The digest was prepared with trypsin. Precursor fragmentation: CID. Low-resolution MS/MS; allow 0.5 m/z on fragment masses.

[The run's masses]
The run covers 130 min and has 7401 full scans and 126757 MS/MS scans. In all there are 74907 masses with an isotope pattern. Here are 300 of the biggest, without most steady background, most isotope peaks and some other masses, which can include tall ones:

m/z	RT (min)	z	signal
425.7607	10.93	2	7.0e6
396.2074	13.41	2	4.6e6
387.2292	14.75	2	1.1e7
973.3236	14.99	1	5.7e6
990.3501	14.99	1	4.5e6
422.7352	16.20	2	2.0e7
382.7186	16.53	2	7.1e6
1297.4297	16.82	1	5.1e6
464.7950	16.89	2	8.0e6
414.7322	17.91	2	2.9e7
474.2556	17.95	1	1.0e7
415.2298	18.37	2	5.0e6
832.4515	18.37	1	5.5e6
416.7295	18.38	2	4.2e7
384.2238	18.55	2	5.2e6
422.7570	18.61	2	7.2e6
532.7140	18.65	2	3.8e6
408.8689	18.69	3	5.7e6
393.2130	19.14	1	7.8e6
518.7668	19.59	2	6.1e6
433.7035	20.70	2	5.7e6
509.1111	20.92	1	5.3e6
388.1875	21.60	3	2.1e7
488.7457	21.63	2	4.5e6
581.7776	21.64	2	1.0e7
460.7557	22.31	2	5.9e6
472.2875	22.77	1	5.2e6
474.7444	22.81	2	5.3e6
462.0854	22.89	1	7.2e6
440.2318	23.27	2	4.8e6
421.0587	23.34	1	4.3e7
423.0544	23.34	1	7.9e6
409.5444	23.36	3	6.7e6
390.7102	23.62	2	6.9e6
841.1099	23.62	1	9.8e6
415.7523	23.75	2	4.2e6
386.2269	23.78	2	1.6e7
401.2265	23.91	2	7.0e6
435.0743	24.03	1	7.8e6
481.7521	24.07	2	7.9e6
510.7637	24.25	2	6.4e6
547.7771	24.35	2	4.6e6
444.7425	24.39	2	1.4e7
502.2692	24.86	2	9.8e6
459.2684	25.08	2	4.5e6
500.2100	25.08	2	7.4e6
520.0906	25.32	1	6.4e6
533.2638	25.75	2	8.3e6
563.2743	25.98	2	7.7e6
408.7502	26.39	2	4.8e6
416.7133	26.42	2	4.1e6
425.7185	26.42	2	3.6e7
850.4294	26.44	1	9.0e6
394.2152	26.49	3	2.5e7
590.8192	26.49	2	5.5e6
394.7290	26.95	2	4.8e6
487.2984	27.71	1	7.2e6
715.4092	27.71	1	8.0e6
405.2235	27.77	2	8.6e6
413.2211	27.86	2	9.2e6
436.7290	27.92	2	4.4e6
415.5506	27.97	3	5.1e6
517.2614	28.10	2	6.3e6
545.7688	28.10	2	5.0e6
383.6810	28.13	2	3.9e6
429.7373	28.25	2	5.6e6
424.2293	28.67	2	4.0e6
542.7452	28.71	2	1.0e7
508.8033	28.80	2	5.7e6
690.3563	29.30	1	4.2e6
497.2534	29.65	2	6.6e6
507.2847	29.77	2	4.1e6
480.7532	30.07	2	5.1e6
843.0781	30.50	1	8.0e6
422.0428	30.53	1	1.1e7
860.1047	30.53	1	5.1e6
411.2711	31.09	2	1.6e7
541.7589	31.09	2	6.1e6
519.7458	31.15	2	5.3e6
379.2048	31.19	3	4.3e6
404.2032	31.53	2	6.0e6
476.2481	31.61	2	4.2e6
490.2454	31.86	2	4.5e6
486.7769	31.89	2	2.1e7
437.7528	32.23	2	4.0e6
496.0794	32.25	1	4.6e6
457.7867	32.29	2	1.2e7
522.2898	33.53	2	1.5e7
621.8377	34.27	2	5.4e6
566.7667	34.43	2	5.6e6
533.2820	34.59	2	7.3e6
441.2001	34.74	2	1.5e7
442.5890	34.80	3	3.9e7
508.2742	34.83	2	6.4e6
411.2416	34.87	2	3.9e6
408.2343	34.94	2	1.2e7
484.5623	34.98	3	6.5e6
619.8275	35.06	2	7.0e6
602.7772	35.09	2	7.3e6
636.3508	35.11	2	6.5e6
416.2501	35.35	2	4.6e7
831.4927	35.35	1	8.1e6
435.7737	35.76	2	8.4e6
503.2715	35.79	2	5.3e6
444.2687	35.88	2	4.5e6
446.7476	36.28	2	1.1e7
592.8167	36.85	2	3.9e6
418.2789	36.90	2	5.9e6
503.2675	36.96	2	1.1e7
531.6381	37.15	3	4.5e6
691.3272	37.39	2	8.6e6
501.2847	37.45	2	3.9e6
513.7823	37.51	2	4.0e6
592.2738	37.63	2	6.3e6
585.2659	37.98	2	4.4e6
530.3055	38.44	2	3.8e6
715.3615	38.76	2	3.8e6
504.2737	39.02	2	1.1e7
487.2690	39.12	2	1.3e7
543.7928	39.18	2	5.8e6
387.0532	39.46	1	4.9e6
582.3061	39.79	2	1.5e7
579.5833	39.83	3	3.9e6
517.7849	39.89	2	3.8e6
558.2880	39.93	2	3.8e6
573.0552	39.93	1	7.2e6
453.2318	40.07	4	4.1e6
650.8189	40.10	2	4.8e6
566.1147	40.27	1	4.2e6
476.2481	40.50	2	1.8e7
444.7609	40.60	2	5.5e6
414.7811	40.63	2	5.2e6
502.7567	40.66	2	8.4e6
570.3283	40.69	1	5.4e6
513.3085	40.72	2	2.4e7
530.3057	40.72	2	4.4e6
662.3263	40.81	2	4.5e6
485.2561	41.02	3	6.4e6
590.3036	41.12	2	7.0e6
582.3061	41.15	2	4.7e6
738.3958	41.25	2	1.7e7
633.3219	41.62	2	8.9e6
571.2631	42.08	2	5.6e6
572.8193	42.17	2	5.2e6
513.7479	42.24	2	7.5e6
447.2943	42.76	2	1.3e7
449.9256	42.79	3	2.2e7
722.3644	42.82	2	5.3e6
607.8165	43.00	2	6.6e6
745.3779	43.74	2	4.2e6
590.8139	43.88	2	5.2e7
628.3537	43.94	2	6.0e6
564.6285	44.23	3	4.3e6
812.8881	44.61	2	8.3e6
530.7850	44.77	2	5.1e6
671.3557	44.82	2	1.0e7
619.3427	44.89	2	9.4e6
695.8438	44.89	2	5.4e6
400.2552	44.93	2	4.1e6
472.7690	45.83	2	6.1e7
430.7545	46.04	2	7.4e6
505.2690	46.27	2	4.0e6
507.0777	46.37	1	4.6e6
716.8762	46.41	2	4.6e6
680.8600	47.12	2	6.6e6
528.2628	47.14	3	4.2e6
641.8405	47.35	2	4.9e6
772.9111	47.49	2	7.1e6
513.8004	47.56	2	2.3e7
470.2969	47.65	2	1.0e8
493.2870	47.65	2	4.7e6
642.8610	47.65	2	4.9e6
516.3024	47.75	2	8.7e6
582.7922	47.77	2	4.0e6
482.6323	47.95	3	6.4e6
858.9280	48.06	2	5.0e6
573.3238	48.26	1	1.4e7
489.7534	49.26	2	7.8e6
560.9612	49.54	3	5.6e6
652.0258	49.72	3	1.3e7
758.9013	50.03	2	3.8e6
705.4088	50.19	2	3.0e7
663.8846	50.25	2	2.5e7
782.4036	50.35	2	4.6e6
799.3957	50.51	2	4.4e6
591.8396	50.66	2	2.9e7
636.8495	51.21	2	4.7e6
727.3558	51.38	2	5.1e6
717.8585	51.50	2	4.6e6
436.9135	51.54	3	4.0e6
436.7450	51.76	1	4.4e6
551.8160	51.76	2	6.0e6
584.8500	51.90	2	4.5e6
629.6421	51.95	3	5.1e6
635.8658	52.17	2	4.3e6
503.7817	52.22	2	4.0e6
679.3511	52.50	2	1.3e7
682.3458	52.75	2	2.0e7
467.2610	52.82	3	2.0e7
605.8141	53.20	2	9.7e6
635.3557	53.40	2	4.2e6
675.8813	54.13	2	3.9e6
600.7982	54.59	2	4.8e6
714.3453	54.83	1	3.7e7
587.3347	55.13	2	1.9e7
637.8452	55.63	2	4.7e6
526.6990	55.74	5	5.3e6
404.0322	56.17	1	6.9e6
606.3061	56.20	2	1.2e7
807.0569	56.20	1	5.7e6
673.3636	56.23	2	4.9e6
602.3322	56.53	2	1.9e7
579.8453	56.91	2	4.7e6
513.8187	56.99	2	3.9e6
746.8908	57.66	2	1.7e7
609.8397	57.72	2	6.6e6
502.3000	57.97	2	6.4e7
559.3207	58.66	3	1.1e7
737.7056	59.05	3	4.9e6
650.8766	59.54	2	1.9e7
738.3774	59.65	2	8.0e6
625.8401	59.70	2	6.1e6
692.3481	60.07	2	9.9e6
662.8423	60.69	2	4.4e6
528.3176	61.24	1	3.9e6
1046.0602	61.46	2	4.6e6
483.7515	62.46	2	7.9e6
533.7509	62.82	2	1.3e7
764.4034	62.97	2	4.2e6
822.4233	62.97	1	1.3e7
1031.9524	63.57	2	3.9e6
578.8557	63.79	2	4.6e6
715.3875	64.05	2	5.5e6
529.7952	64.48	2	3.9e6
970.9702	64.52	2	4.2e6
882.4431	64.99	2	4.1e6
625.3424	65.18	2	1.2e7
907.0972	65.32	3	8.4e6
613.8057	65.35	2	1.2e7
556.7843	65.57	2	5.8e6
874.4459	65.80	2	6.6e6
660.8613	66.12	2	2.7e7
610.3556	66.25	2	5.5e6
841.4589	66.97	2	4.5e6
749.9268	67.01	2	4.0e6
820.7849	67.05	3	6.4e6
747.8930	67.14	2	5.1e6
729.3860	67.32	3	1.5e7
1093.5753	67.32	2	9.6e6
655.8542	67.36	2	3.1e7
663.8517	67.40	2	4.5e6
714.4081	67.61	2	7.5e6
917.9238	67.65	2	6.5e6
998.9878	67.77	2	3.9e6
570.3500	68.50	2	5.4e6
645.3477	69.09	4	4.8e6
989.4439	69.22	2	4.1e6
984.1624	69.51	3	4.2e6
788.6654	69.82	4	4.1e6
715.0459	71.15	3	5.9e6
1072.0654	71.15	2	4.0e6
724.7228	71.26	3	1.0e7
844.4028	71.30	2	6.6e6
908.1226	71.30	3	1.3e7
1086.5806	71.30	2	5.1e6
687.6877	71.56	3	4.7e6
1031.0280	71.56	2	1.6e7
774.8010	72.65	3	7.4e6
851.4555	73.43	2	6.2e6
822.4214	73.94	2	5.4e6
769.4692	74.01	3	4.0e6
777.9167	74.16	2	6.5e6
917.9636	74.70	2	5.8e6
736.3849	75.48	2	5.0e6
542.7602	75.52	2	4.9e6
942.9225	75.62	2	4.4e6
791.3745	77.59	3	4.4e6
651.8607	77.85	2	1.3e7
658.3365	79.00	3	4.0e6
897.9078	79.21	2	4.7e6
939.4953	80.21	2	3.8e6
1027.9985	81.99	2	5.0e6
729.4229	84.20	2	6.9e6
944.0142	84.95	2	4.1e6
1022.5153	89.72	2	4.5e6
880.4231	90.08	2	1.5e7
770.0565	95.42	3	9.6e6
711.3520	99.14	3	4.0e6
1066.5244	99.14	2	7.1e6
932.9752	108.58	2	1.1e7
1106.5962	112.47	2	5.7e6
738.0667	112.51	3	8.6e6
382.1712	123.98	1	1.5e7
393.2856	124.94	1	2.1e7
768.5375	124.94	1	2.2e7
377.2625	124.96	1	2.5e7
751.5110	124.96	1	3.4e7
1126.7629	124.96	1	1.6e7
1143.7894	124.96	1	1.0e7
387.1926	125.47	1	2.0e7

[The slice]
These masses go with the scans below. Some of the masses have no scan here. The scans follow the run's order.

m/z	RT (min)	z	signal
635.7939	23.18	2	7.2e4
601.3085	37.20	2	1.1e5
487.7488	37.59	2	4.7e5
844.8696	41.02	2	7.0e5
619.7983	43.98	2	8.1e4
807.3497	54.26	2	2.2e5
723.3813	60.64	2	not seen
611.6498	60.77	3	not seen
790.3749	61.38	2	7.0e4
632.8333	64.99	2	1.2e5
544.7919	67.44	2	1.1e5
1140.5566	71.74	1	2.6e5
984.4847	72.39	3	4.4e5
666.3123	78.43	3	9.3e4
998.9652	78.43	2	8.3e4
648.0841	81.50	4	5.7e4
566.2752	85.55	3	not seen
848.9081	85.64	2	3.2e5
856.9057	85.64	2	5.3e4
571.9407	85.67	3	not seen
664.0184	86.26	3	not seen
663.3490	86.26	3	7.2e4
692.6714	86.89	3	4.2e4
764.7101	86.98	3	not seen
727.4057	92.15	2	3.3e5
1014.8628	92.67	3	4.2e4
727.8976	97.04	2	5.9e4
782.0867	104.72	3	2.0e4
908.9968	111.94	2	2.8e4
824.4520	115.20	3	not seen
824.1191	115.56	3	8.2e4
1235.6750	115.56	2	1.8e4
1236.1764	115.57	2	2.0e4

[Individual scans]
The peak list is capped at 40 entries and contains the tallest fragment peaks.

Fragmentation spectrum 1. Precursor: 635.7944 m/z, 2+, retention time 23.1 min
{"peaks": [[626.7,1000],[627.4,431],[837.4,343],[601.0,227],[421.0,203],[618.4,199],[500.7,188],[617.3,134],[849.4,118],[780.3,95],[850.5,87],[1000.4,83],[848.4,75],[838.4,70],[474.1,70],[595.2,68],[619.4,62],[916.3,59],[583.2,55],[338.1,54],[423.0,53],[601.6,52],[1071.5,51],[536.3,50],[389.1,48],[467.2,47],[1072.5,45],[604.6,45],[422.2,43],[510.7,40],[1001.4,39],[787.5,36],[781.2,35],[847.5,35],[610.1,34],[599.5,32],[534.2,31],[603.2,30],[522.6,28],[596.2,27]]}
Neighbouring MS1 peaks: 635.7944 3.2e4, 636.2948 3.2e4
Top candidate: QAAYGGQQEYR - 0.99
Peak assignments: 338.1 (y2); 467.2 (y3); 474.1 (b5-17); 500.7 (y8^2); 536.3 (y9^2); 595.2 (y4); 596.2 (y4 M+1); 626.7 (p-18^2); 780.3 (y6); 781.2 (y6 M+1); 837.4 (y7); 838.4 (y7 M+1); 916.3 (b9-17); 1000.4 (y8); 1001.4 (y8 M+1); 1071.5 (y9)

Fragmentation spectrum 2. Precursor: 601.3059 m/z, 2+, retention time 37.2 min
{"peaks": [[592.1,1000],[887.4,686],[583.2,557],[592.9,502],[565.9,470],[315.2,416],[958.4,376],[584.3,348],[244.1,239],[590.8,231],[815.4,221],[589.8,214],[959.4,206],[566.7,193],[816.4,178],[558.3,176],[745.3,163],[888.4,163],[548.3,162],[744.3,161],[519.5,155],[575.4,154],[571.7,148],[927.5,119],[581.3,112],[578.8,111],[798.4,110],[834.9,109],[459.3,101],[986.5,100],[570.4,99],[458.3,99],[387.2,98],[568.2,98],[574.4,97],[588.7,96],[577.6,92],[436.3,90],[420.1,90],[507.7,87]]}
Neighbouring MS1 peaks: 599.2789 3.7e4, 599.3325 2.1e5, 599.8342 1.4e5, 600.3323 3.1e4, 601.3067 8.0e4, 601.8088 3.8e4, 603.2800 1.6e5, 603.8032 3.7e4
Top candidate: (ac)-ATTAADATAAAPK - 0.99
Peak assignments: 244.1 (y2); 315.2 (y3); 387.2 (b4); 458.3 (b5); 558.3 (y6); 592.1 (p-18^2); 744.3 (y8); 745.3 (b8); 798.4 (b9-18 or y9-17); 815.4 (y9); 887.4 (b10); 888.4 (b10 M+1); 958.4 (b11); 959.4 (b11 M+1)

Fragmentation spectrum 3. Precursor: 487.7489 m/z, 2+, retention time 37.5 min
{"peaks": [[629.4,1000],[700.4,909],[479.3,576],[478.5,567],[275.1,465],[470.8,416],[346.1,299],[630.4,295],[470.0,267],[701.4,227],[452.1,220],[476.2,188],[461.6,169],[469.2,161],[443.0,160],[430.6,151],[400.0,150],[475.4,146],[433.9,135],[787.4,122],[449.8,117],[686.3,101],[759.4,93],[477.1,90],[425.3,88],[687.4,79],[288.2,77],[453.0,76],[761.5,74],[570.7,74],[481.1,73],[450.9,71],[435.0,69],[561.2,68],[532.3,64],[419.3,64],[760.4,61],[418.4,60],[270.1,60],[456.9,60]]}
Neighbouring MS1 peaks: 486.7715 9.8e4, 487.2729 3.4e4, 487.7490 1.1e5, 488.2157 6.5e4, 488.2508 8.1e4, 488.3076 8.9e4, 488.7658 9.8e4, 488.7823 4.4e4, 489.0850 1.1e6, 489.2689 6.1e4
Top candidate: NC(cam)APLMLR - 0.90
Peak assignments: 270.1 (y2-18); 275.1 (b2); 288.2 (y2); 346.1 (b3); 419.3 (y3); 430.6 (y7^2); 478.5 (p-18^2); 532.3 (y4); 629.4 (y5); 630.4 (y5 M+1); 700.4 (y6); 701.4 (y6 M+1)

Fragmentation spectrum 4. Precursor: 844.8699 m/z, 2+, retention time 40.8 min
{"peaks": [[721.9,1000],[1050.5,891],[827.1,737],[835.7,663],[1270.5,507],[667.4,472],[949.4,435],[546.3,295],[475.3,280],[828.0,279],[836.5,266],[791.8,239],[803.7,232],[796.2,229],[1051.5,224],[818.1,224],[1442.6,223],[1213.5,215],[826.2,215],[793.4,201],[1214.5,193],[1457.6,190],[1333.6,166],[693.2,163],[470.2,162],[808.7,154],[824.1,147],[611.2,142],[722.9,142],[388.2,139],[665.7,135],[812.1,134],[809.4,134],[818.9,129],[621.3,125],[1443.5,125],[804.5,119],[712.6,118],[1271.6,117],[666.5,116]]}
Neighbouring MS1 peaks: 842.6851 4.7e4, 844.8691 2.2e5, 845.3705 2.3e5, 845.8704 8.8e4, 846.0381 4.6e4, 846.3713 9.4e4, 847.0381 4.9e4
Top candidate: FVGDGYTNC(cam)EASGVGR - 0.99
Peak assignments: 388.2 (y4); 475.3 (y5); 546.3 (y6); 611.2 (a6); 621.3 (b6-18); 693.2 (y13^2); 721.9 (y14^2); 835.7 (p-18^2); 949.4 (y9); 1050.5 (y10); 1051.5 (y10 M+1); 1213.5 (y11); 1214.5 (b11); 1270.5 (y12); 1271.6 (y12 M+1); 1442.6 (y14); 1443.5 (y14 M+1); 1457.6 (b14)

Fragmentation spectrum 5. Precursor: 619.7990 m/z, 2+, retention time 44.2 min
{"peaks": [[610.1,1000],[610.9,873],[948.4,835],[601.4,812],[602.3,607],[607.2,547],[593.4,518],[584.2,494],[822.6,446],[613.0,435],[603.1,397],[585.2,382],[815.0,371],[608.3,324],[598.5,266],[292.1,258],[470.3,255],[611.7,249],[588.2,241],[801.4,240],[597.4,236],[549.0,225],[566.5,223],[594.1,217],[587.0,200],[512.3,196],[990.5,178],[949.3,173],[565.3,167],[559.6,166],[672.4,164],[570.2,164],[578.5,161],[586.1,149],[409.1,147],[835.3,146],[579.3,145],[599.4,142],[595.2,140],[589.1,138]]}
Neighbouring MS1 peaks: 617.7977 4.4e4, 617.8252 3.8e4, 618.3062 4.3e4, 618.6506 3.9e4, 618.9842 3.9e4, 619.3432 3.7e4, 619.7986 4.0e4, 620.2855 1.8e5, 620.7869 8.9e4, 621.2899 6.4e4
Top candidate: TFVMEC(cam)VGPAK - 0.35
Peak assignments: 990.5 (y9)

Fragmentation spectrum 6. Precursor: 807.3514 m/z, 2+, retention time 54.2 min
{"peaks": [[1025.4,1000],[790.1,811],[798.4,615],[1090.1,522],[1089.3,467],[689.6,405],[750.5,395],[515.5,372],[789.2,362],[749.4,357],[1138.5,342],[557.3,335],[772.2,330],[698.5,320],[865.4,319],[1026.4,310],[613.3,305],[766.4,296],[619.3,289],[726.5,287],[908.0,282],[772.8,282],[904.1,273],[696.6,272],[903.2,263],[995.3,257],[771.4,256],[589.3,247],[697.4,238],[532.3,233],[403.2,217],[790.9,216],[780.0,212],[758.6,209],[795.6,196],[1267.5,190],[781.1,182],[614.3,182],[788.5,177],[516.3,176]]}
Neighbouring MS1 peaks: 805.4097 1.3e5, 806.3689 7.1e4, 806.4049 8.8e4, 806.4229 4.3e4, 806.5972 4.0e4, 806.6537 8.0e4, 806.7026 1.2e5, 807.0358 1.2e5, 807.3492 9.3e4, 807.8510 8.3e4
Top candidate: AFQELC(cam)DMSEVER - 0.99
Peak assignments: 403.2 (y3); 532.3 (y4); 589.3 (b5); 619.3 (y5); 698.5 (y11^2); 749.4 (b6); 750.5 (y6); 772.2 (y12^2); 798.4 (p-18^2); 865.4 (y7); 995.3 (b8); 1025.4 (y8); 1026.4 (y8 M+1); 1138.5 (y9); 1267.5 (y10)

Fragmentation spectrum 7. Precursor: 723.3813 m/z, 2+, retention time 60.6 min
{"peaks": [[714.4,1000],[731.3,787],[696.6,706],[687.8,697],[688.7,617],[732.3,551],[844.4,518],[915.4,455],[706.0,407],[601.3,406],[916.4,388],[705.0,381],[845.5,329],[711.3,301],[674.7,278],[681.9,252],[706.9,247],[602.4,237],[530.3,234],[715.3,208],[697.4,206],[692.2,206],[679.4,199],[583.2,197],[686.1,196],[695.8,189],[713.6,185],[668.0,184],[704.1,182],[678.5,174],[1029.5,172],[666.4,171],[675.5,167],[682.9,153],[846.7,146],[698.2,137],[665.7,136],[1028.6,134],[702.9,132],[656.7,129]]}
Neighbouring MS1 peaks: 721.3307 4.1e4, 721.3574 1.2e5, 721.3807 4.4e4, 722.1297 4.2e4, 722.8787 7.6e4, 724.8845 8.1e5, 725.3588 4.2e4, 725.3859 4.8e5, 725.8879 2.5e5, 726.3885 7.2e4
Top candidate: STDLLALPAVDSDK at M+1 - 0.90
Peak assignments: 530.3 (b5); 583.2 (b6-18); 601.3 (b6); 679.4 (y13^2); 731.3 (y7); 844.4 (y8); 845.5 (y8 M+1); 915.4 (y9); 1028.6 (y10)

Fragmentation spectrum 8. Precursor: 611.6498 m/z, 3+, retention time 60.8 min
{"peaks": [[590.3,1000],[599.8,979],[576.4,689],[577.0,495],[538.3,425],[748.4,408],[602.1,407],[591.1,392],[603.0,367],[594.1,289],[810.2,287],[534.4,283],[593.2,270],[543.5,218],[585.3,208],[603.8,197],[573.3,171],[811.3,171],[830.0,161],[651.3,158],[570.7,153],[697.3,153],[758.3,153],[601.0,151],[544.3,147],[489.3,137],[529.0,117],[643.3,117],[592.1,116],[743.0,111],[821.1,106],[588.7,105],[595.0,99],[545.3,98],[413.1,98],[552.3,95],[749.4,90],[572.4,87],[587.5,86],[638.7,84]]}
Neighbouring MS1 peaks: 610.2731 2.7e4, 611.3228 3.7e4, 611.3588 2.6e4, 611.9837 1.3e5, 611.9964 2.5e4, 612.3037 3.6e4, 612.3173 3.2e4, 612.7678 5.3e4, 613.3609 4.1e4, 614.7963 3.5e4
Top candidate: GGTDSAIGVTLLGSDGTGVR - 0.90
Peak assignments: 538.3 (y11^2); 543.5 (b12^2); 602.1 (b7); 748.4 (y8); 749.4 (y8 M+1); 758.3 (b9); 830.0 (b19^2)

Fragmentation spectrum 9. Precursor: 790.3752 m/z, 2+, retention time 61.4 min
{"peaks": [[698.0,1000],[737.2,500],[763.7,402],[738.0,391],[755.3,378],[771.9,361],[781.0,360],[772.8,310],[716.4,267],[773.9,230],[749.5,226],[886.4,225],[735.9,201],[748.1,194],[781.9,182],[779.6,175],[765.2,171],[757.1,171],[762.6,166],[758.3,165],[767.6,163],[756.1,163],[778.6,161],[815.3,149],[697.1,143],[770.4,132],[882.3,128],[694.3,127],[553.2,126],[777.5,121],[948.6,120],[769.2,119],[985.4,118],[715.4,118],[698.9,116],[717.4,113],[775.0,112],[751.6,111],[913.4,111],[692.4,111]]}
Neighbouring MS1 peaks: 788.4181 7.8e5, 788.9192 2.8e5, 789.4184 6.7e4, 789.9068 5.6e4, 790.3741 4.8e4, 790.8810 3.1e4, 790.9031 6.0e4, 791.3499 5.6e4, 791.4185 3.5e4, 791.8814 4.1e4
Top candidate: MTYAQVAVYGFSDK - 0.90
Peak assignments: 553.2 (y5); 694.3 (b6); 716.4 (y6); 717.4 (y6 M+1); 781.0 (p-18^2); 815.3 (y7); 886.4 (y8); 985.4 (y9)

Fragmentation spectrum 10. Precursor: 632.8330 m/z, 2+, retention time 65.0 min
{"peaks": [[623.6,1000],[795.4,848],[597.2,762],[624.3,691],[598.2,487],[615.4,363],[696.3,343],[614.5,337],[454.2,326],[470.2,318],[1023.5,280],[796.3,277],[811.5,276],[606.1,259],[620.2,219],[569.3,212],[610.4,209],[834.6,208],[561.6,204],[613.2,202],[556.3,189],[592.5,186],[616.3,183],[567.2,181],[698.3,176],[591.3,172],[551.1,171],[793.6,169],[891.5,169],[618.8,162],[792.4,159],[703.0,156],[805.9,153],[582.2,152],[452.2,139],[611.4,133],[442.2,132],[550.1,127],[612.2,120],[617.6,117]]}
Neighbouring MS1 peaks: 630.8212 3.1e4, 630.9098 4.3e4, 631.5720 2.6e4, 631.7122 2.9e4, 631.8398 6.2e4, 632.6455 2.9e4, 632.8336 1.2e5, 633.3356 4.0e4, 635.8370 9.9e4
Top candidate: AAVDIVELC(cam)FK - 0.99
Peak assignments: 442.2 (a5); 452.2 (b5-18); 454.2 (y3); 470.2 (b5); 567.2 (y4); 569.3 (b6); 597.2 (y10^2); 623.6 (p-18^2); 696.3 (y5); 698.3 (b7); 795.4 (y6); 796.3 (y6 M+1); 811.5 (b8); 1023.5 (y8)

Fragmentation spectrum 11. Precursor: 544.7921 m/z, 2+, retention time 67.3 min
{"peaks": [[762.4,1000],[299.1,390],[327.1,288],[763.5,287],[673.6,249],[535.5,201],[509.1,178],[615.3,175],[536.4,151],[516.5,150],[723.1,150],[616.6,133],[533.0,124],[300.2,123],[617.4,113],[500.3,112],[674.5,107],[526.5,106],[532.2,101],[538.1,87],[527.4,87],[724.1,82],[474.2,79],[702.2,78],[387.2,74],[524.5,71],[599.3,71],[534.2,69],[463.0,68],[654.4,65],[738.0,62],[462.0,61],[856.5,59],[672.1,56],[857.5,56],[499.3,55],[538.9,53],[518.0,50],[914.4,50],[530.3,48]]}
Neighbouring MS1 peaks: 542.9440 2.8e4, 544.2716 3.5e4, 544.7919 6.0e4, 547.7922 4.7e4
Top candidate: YYFDLIVR - 0.95
Peak assignments: 299.1 (a2); 327.1 (b2); 387.2 (y3); 474.2 (b3); 500.3 (y4); 615.3 (y5); 702.2 (b5); 762.4 (y6); 763.5 (y6 M+1); 914.4 (b7)

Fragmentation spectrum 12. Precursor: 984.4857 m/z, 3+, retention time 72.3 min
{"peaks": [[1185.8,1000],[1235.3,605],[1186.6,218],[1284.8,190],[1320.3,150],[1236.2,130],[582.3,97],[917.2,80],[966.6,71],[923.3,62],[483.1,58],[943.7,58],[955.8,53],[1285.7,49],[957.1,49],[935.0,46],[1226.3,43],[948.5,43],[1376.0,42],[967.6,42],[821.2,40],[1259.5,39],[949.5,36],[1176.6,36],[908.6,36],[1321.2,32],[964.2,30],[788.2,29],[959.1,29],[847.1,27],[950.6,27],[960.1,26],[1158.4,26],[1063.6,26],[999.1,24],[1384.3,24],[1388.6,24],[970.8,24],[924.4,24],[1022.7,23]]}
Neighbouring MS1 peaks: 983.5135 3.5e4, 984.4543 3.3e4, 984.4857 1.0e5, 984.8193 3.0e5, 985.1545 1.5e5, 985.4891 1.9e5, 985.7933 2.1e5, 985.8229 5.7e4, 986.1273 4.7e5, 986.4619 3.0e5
Top candidate: SPQAVVPFETEQHLETSYSYLDVVGR - 0.99
Peak assignments: 483.1 (b5); 582.3 (b6); 847.1 (b15^2); 908.6 (y8); 948.5 (y16^2); 999.1 (y17^2); 1022.7 (b18^2); 1063.6 (y18^2); 1158.4 (y10); 1185.8 (y20^2); 1235.3 (y21^2); 1259.5 (y11); 1284.8 (y22^2); 1320.3 (y23^2); 1384.3 (y24^2); 1388.6 (y12)

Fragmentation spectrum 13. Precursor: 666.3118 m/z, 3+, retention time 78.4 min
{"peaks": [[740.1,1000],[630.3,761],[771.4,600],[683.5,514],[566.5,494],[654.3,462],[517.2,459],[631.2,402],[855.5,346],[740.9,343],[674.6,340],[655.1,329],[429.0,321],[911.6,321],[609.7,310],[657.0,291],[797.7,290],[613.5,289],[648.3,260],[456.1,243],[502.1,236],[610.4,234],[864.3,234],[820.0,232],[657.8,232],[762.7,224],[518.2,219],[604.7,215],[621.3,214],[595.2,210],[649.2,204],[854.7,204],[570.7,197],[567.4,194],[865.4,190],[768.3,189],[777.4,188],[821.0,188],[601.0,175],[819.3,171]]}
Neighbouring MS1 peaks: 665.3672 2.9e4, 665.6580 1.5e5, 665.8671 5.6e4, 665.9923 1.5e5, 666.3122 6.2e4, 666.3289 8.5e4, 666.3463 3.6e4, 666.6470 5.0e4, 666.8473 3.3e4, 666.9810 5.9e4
Top candidate: GGELVSEGEEELFNFANR - 0.90
Peak assignments: 456.1 (b5); 570.7 (y9^2); 621.3 (y5); 768.3 (y6); 771.4 (y13^2); 819.3 (b15^2); 864.3 (y7-17)

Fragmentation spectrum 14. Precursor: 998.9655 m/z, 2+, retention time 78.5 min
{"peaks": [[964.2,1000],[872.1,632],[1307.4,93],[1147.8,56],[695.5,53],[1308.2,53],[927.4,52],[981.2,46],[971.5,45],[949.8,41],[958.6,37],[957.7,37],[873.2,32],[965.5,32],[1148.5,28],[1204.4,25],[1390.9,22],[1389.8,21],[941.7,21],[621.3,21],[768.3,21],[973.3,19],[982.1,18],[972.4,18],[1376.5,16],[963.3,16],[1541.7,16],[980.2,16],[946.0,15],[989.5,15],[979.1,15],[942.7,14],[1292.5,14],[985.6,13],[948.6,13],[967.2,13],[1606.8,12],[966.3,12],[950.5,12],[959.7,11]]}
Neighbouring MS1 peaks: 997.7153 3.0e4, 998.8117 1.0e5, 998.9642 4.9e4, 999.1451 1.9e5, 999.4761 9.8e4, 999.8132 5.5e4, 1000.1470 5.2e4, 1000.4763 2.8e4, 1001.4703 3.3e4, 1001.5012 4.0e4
Top candidate: GGELVSEGEEELFNFANR - 0.60
Peak assignments: 621.3 (y5); 768.3 (y6); 1307.4 (y11-18); 1308.2 (y11-18 M+1)

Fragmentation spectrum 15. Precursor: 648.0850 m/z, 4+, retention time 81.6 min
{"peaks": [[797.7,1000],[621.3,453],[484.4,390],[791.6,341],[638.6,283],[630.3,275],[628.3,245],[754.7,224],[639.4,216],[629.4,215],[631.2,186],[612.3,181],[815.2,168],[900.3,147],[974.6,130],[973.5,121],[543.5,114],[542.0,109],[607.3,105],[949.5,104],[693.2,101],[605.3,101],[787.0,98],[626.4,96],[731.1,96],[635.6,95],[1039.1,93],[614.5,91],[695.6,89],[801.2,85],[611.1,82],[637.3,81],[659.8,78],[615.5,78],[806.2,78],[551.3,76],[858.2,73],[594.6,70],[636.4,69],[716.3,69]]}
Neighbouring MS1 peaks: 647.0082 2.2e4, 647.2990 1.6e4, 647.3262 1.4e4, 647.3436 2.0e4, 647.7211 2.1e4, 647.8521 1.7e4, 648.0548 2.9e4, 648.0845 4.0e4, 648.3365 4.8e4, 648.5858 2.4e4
Top candidate: AQEAIDYGLADTILHSLDGSFKPK - 0.90
Peak assignments: 628.3 (b6); 693.2 (y19^3); 731.1 (y20^3); 754.7 (y21^3); 791.6 (b7 or y22-18^3); 797.7 (y22^3 or b15-18^2); 815.2 (y15^2 or b23^3); 900.3 (y17^2); 1039.1 (y19^2)

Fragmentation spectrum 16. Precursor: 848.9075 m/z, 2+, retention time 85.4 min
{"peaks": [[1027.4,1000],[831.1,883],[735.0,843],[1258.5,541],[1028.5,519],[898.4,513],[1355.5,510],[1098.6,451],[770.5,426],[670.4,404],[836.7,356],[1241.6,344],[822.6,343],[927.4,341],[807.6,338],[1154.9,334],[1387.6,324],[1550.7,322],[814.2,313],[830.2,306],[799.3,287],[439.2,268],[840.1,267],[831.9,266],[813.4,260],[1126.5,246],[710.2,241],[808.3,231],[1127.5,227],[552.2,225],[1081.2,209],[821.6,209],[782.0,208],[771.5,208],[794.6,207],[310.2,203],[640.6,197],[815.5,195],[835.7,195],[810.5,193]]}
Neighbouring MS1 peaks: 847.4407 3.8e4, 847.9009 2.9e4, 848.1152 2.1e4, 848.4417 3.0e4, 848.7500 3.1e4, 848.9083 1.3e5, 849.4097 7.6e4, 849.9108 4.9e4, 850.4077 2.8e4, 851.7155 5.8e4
Top candidate: DLLNDVEQSMIEYK - 0.99
Peak assignments: 310.2 (y2); 439.2 (y3 or b4-17); 552.2 (y4); 670.4 (b6); 735.0 (y12^2); 770.5 (y6); 771.5 (y6 M+1); 799.3 (b7); 840.1 (p-18^2); 898.4 (y7); 927.4 (b8); 1027.4 (y8); 1028.5 (y8 M+1); 1126.5 (y9); 1241.6 (y10); 1258.5 (b11); 1355.5 (y11); 1387.6 (b12); 1550.7 (b13)

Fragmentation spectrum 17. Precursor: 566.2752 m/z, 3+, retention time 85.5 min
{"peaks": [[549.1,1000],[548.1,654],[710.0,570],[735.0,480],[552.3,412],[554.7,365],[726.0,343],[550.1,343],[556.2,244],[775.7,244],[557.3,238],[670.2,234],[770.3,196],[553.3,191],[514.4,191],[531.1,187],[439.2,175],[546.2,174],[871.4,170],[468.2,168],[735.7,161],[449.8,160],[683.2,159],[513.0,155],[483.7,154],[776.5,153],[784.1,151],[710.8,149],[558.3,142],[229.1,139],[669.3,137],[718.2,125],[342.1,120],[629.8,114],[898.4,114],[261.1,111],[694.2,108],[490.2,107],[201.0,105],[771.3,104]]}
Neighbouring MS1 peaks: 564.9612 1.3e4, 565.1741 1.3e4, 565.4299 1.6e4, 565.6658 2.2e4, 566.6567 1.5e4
The same neutral mass as scan 16, at another charge and at about the same time. Shared peaks include that scan's b6, y4, y6, y7 and y12^2.
Top candidate: DLLNDVEQSMIEYK - 0.99
Peak assignments: 229.1 (b2); 342.1 (b3 or y5^2); 439.2 (y3); 449.8 (y7^2); 514.4 (y8^2); 552.3 (y4); 553.3 (y4 M+1); 629.8 (b11^2); 669.3 (y11-18^2); 670.2 (b6); 683.2 (y5); 694.2 (b12^2); 726.0 (y12-18^2); 735.0 (y12^2); 770.3 (y6); 771.3 (y6 M+1); 775.7 (b13^2); 898.4 (y7)

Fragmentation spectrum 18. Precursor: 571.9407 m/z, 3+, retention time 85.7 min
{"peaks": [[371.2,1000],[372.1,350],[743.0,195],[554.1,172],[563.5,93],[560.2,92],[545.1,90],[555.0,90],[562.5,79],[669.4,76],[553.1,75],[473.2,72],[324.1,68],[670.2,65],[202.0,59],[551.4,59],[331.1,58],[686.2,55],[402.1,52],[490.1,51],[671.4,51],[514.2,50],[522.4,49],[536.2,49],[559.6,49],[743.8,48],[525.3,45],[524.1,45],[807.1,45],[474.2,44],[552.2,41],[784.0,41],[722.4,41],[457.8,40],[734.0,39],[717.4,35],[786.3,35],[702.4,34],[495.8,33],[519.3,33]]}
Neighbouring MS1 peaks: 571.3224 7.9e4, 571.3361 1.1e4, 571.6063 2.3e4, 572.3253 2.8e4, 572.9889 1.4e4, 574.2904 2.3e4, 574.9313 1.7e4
Top candidate: DLLNDVEQSM(ox)IEYK at M+1 - 0.90
Peak assignments: 457.8 (y7^2); 522.4 (y8^2); 554.1 (b5-17); 702.4 (b12^2); 743.0 (y12^2); 784.0 (b13^2); 786.3 (y6)

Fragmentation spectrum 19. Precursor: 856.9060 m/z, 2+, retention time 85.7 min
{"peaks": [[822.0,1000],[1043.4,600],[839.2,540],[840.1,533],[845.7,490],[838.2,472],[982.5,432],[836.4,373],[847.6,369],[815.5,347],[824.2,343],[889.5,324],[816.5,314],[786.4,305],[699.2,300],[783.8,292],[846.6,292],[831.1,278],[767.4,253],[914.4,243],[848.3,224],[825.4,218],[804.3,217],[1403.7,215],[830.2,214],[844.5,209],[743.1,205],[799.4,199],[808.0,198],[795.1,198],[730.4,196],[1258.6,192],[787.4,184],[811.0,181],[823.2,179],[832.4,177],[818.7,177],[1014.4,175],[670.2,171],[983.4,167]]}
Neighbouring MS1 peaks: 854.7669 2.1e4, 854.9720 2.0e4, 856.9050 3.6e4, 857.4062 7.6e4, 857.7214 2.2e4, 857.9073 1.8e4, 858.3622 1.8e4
Against scan 17, this peptide measures about 15.99 Da heavier. Shared peaks include scan 17's b6. Moved by the same mass, divided by the ion's charge: scan 17's y5 to 699.2, y6 to 786.4, y7 to 914.4, y12^2 to 743.1.
Top candidate: DLLNDVEQSM(ox)IEYK - 0.90
Peak assignments: 670.2 (b6); 699.2 (y5); 743.1 (y12^2); 786.4 (y6); 787.4 (y6 M+1); 799.4 (b7); 847.6 (p-18^2); 914.4 (y7); 1014.4 (b9); 1043.4 (y8); 1403.7 (b12)

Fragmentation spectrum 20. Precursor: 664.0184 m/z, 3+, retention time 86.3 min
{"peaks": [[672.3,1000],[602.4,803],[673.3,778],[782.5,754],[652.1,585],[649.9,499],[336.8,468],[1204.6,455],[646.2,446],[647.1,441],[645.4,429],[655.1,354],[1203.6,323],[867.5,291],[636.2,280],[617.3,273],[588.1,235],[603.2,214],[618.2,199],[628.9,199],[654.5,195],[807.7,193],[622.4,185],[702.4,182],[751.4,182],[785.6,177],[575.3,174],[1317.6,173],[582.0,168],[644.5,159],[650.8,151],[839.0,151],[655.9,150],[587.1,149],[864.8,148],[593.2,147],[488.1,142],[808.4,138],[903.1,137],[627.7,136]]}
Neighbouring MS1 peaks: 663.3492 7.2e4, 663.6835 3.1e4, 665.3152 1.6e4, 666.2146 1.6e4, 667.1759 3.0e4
Top candidate: NFLLETLENELPEGTIR at M+2 - 0.90
Peak assignments: 336.8 (y6^2); 488.1 (b4); 575.3 (y5); 593.2 (b10-18^2); 602.4 (b10^2); 617.3 (b5); 636.2 (y11^2); 649.9 (b11-18^2); 672.3 (y6); 785.6 (y7); 807.7 (y14^2); 1203.6 (b10)

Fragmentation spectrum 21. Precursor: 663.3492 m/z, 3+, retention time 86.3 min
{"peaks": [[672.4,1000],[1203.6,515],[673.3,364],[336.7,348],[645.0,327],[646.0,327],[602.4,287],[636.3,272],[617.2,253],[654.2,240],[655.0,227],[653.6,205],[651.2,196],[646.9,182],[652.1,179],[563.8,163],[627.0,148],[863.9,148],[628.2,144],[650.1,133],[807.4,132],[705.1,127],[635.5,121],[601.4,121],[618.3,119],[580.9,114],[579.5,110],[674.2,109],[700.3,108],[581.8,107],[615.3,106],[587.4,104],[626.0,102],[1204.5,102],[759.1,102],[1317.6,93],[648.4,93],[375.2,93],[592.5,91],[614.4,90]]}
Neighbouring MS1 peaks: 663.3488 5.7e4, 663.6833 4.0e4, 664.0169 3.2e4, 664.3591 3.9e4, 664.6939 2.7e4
Top candidate: NFLLETLENELPEGTIR - 0.90
Peak assignments: 336.7 (y6^2); 375.2 (b3); 579.5 (y10^2); 602.4 (b10^2); 617.2 (b5); 618.3 (b5 M+1); 627.0 (y11-18^2); 636.3 (y11^2); 672.4 (y6); 673.3 (y6 M+1); 700.3 (b6-18); 807.4 (y14^2); 863.9 (y15^2); 1203.6 (b10); 1204.5 (b10 M+1)

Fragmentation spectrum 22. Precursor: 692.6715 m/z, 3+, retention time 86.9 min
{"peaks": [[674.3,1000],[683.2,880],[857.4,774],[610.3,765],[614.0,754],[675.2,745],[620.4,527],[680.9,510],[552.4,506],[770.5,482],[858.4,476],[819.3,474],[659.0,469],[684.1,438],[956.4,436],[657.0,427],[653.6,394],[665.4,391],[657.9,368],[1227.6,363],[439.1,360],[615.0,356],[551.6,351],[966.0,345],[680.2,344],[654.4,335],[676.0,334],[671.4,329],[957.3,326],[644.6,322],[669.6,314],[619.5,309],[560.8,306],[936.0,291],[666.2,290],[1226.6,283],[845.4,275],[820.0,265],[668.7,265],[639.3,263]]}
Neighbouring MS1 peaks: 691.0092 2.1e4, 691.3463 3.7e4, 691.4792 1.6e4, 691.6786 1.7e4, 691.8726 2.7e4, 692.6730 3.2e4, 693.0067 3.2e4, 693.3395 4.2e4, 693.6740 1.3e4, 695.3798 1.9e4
Top candidate: DMKPETFASLVSSMLYEK - 0.90
Peak assignments: 439.1 (y3); 552.4 (y4); 560.8 (b10^2); 610.3 (b11^2); 683.2 (y5); 684.1 (y5 M+1); 770.5 (y6); 819.3 (b15^2); 857.4 (y7); 858.4 (y7 M+1); 956.4 (y8); 957.3 (y8 M+1); 1227.6 (y11)

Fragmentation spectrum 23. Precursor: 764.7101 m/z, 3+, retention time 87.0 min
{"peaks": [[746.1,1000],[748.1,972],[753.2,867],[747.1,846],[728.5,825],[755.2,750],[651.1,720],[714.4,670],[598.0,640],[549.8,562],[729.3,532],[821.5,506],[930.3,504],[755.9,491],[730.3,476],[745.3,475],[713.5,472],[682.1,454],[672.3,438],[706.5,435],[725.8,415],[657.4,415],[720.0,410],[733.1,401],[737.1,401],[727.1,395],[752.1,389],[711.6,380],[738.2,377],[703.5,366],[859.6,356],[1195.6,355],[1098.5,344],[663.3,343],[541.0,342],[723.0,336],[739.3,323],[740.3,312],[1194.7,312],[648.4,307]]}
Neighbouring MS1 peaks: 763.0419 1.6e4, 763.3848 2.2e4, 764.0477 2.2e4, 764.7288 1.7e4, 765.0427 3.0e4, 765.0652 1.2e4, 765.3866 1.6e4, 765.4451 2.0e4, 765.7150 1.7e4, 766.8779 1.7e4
Top candidate: TTHAMDVGALTPFLWAFEER - 0.90
Peak assignments: 549.8 (b11^2); 648.4 (y10^2); 651.1 (y5); 728.5 (b14^2); 821.5 (b15^2); 930.3 (b17^2); 1098.5 (b11); 1194.7 (y9)

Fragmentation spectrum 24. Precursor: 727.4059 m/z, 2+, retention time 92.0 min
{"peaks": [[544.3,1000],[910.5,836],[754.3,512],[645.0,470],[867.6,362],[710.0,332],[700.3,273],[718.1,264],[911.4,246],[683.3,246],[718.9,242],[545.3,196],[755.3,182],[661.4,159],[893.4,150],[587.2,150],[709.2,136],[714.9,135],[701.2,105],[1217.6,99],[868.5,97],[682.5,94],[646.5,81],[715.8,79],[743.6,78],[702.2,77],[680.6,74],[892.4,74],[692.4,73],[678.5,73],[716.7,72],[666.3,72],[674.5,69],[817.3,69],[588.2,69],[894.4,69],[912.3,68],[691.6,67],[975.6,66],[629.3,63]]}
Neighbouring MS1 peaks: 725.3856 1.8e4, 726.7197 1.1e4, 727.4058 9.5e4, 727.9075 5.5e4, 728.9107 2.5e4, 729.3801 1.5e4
Top candidate: SGLTNNLPLPPLAF - 0.90
Peak assignments: 544.3 (y5); 545.3 (y5 M+1); 587.2 (b6); 588.2 (b6 M+1); 683.3 (b7-17); 700.3 (b7); 701.2 (b7 M+1); 754.3 (y7); 755.3 (y7 M+1); 867.6 (y8); 868.5 (y8 M+1); 892.4 (b9-18); 893.4 (b9-17); 894.4 (b9-17 M+1); 910.5 (b9); 911.4 (b9 M+1); 1217.6 (b12)

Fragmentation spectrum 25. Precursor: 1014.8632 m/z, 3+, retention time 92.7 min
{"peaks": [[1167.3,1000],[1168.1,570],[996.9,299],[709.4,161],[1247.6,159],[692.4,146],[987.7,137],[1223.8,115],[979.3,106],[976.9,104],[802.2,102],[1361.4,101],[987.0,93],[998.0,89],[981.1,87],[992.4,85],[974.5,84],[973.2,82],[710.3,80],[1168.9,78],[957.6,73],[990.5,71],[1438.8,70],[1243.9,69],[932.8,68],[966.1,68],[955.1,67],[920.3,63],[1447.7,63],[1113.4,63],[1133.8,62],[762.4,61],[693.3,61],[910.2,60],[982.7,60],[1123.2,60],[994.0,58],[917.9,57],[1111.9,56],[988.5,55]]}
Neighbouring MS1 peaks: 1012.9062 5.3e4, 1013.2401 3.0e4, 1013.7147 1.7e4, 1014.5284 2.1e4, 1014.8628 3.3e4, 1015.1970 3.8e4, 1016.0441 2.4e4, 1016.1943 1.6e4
Top candidate: ALANLIIPPSTVTFPDDQEAWNVQVFR at M+1 - 0.60
Peak assignments: 692.4 (b7-17); 693.3 (b7-17 M+1); 709.4 (b7); 710.3 (b7 M+1); 762.4 (y6); 802.2 (y13^2); 990.5 (b10); 1167.3 (y20^2); 1223.8 (y21^2); 1247.6 (b23^2); 1438.8 (b14)

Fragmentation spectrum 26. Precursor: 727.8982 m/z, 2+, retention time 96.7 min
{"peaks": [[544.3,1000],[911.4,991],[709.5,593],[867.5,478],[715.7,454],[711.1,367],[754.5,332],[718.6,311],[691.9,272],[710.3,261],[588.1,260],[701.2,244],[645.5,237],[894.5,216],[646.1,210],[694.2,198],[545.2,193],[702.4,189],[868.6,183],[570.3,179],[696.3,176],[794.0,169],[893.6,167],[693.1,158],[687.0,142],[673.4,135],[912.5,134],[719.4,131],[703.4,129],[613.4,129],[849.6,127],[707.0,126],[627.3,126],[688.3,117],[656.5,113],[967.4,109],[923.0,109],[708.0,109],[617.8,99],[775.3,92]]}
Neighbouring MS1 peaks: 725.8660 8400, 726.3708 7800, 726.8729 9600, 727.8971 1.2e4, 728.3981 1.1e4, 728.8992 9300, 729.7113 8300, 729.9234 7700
Top candidate: SGLTNN(deam)LPLPPLAF - 0.25; alternatively SGLTN(deam)NLPLPPLAF - 0.20
The doubt is over which residue is modified.
Peak assignments under the best match: 544.3 (y5); 545.2 (y5 M+1); 570.3 (b6-18); 588.1 (b6); 701.2 (b7); 718.6 (p-18^2); 754.5 (y7); 867.5 (y8); 868.6 (y8 M+1); 894.5 (b9-17); 911.4 (b9); 912.5 (b9 M+1)

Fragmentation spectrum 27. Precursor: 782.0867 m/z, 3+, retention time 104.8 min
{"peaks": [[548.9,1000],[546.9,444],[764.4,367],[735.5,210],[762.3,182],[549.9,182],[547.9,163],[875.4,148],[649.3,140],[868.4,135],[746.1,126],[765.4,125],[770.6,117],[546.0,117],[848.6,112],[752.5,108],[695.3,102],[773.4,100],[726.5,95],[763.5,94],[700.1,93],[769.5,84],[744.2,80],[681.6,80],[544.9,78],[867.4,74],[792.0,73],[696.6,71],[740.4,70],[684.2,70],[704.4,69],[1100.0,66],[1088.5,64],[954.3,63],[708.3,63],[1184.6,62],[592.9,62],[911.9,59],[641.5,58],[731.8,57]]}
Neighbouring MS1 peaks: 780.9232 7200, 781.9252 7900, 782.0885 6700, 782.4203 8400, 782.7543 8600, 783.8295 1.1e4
Top candidate: QYLPELMPLVVDALLDGGSVSK - 0.60
Peak assignments: 649.3 (y7); 700.1 (b12^2); 726.5 (b13-18^2 or y15-18^2); 735.5 (y15^2 or b13^2); 744.2 (b6); 762.3 (y8); 848.6 (b15^2 or y17-18^2); 875.4 (y9 or b7); 1184.6 (b10)

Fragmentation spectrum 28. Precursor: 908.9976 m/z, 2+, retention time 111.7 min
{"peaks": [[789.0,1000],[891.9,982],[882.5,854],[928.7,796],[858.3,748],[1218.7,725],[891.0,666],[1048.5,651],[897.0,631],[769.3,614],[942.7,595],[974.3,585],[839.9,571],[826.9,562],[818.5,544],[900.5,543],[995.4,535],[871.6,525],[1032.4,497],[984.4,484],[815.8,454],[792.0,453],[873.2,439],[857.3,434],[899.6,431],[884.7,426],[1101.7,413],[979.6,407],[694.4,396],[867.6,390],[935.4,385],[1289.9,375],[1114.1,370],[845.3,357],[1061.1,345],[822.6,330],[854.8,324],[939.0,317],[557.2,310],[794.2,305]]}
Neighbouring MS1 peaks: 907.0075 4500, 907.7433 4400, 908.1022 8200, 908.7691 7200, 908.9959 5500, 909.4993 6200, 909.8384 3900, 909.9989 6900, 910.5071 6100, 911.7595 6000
Top candidate: PATPTIIGALLGLGTQMY - 0.85
Peak assignments: 694.4 (b7); 769.3 (y7); 882.5 (y8); 935.4 (b10); 995.4 (y9); 1048.5 (b11); 1218.7 (b13)

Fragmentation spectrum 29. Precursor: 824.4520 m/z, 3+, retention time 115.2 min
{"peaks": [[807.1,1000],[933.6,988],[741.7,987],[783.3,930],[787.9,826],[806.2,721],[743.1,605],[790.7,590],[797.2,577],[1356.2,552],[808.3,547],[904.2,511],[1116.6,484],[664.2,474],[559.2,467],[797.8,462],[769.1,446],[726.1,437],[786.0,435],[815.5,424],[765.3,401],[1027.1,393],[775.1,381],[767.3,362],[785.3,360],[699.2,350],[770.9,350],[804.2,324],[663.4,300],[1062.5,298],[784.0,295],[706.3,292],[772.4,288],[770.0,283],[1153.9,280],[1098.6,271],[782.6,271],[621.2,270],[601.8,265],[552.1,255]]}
Top candidate: LEAEDTQLIDLIPLLEFVATAR at M+1 - 0.60
Peak assignments: 621.2 (b11^2); 664.2 (y6); 783.3 (b14^2); 786.0 (y14^2); 904.2 (b16^2); 1027.1 (b18^2); 1062.5 (b19^2); 1098.6 (y10-18); 1116.6 (y10)

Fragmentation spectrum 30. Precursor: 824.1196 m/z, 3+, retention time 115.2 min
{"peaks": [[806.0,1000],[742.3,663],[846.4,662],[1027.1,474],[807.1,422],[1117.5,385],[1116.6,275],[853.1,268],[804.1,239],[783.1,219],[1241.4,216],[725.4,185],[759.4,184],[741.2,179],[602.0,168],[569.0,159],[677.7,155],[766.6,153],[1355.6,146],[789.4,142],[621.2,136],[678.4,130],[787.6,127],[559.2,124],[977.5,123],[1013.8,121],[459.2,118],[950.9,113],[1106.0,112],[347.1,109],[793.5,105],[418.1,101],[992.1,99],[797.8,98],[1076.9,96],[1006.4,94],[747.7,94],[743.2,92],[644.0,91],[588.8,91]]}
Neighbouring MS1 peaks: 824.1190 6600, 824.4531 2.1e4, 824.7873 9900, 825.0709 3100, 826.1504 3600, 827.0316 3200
Top candidate: LEAEDTQLIDLIPLLEFVATAR - 0.90
Peak assignments: 347.1 (y3); 418.1 (y4); 621.2 (b11^2); 677.7 (b12^2); 759.4 (a7); 783.1 (b14^2); 793.5 (y7); 977.5 (b17^2); 1027.1 (b18^2); 1116.6 (y10); 1241.4 (b11)

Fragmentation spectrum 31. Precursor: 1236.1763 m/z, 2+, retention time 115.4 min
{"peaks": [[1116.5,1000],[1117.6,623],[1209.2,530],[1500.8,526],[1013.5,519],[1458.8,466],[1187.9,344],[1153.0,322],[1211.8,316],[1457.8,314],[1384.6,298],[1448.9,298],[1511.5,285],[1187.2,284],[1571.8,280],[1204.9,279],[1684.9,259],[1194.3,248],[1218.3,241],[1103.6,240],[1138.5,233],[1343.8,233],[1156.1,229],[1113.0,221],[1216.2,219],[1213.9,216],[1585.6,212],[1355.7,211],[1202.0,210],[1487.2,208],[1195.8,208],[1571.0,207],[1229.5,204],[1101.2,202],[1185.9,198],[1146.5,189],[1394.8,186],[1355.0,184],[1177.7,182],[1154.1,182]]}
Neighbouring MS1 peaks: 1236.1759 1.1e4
Top candidate: LEAEDTQLIDLIPLLEFVATAR at M+1 - 0.35
Peak assignments: 1013.5 (b9); 1116.5 (y10); 1117.6 (y10 M+1); 1229.5 (y11); 1457.8 (y13); 1571.0 (y14)

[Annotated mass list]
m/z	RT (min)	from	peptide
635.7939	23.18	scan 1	QAAYGGQQEYR
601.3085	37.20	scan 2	(ac)-ATTAADATAAAPK
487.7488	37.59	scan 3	NC(cam)APLMLR
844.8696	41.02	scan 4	FVGDGYTNC(cam)EASGVGR
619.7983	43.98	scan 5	TFVMEC(cam)VGPAK (only a guess)
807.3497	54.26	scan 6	AFQELC(cam)DMSEVER
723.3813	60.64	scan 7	STDLLALPAVDSDK at M+1
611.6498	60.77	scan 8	GGTDSAIGVTLLGSDGTGVR
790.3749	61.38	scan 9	MTYAQVAVYGFSDK
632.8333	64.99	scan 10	AAVDIVELC(cam)FK
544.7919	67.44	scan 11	YYFDLIVR
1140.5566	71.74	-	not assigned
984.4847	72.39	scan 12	SPQAVVPFETEQHLETSYSYLDVVGR
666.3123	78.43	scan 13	GGELVSEGEEELFNFANR
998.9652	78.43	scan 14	GGELVSEGEEELFNFANR (uncertain)
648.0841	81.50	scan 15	AQEAIDYGLADTILHSLDGSFKPK
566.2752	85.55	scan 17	DLLNDVEQSMIEYK
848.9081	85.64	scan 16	DLLNDVEQSMIEYK
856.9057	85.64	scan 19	DLLNDVEQSM(ox)IEYK
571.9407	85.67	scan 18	DLLNDVEQSM(ox)IEYK at M+1
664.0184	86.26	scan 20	NFLLETLENELPEGTIR at M+2
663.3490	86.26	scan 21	NFLLETLENELPEGTIR
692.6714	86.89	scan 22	DMKPETFASLVSSMLYEK
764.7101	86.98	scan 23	TTHAMDVGALTPFLWAFEER
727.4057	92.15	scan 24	SGLTNNLPLPPLAF
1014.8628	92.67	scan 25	ALANLIIPPSTVTFPDDQEAWNVQVFR at M+1 (uncertain)
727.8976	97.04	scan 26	SGLTNN(deam)LPLPPLAF (only a guess)
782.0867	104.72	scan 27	QYLPELMPLVVDALLDGGSVSK (uncertain)
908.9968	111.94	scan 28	PATPTIIGALLGLGTQMY
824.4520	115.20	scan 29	LEAEDTQLIDLIPLLEFVATAR at M+1 (uncertain)
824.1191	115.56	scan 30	LEAEDTQLIDLIPLLEFVATAR
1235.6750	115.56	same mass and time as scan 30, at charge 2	LEAEDTQLIDLIPLLEFVATAR
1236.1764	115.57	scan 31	LEAEDTQLIDLIPLLEFVATAR at M+1 (only a guess)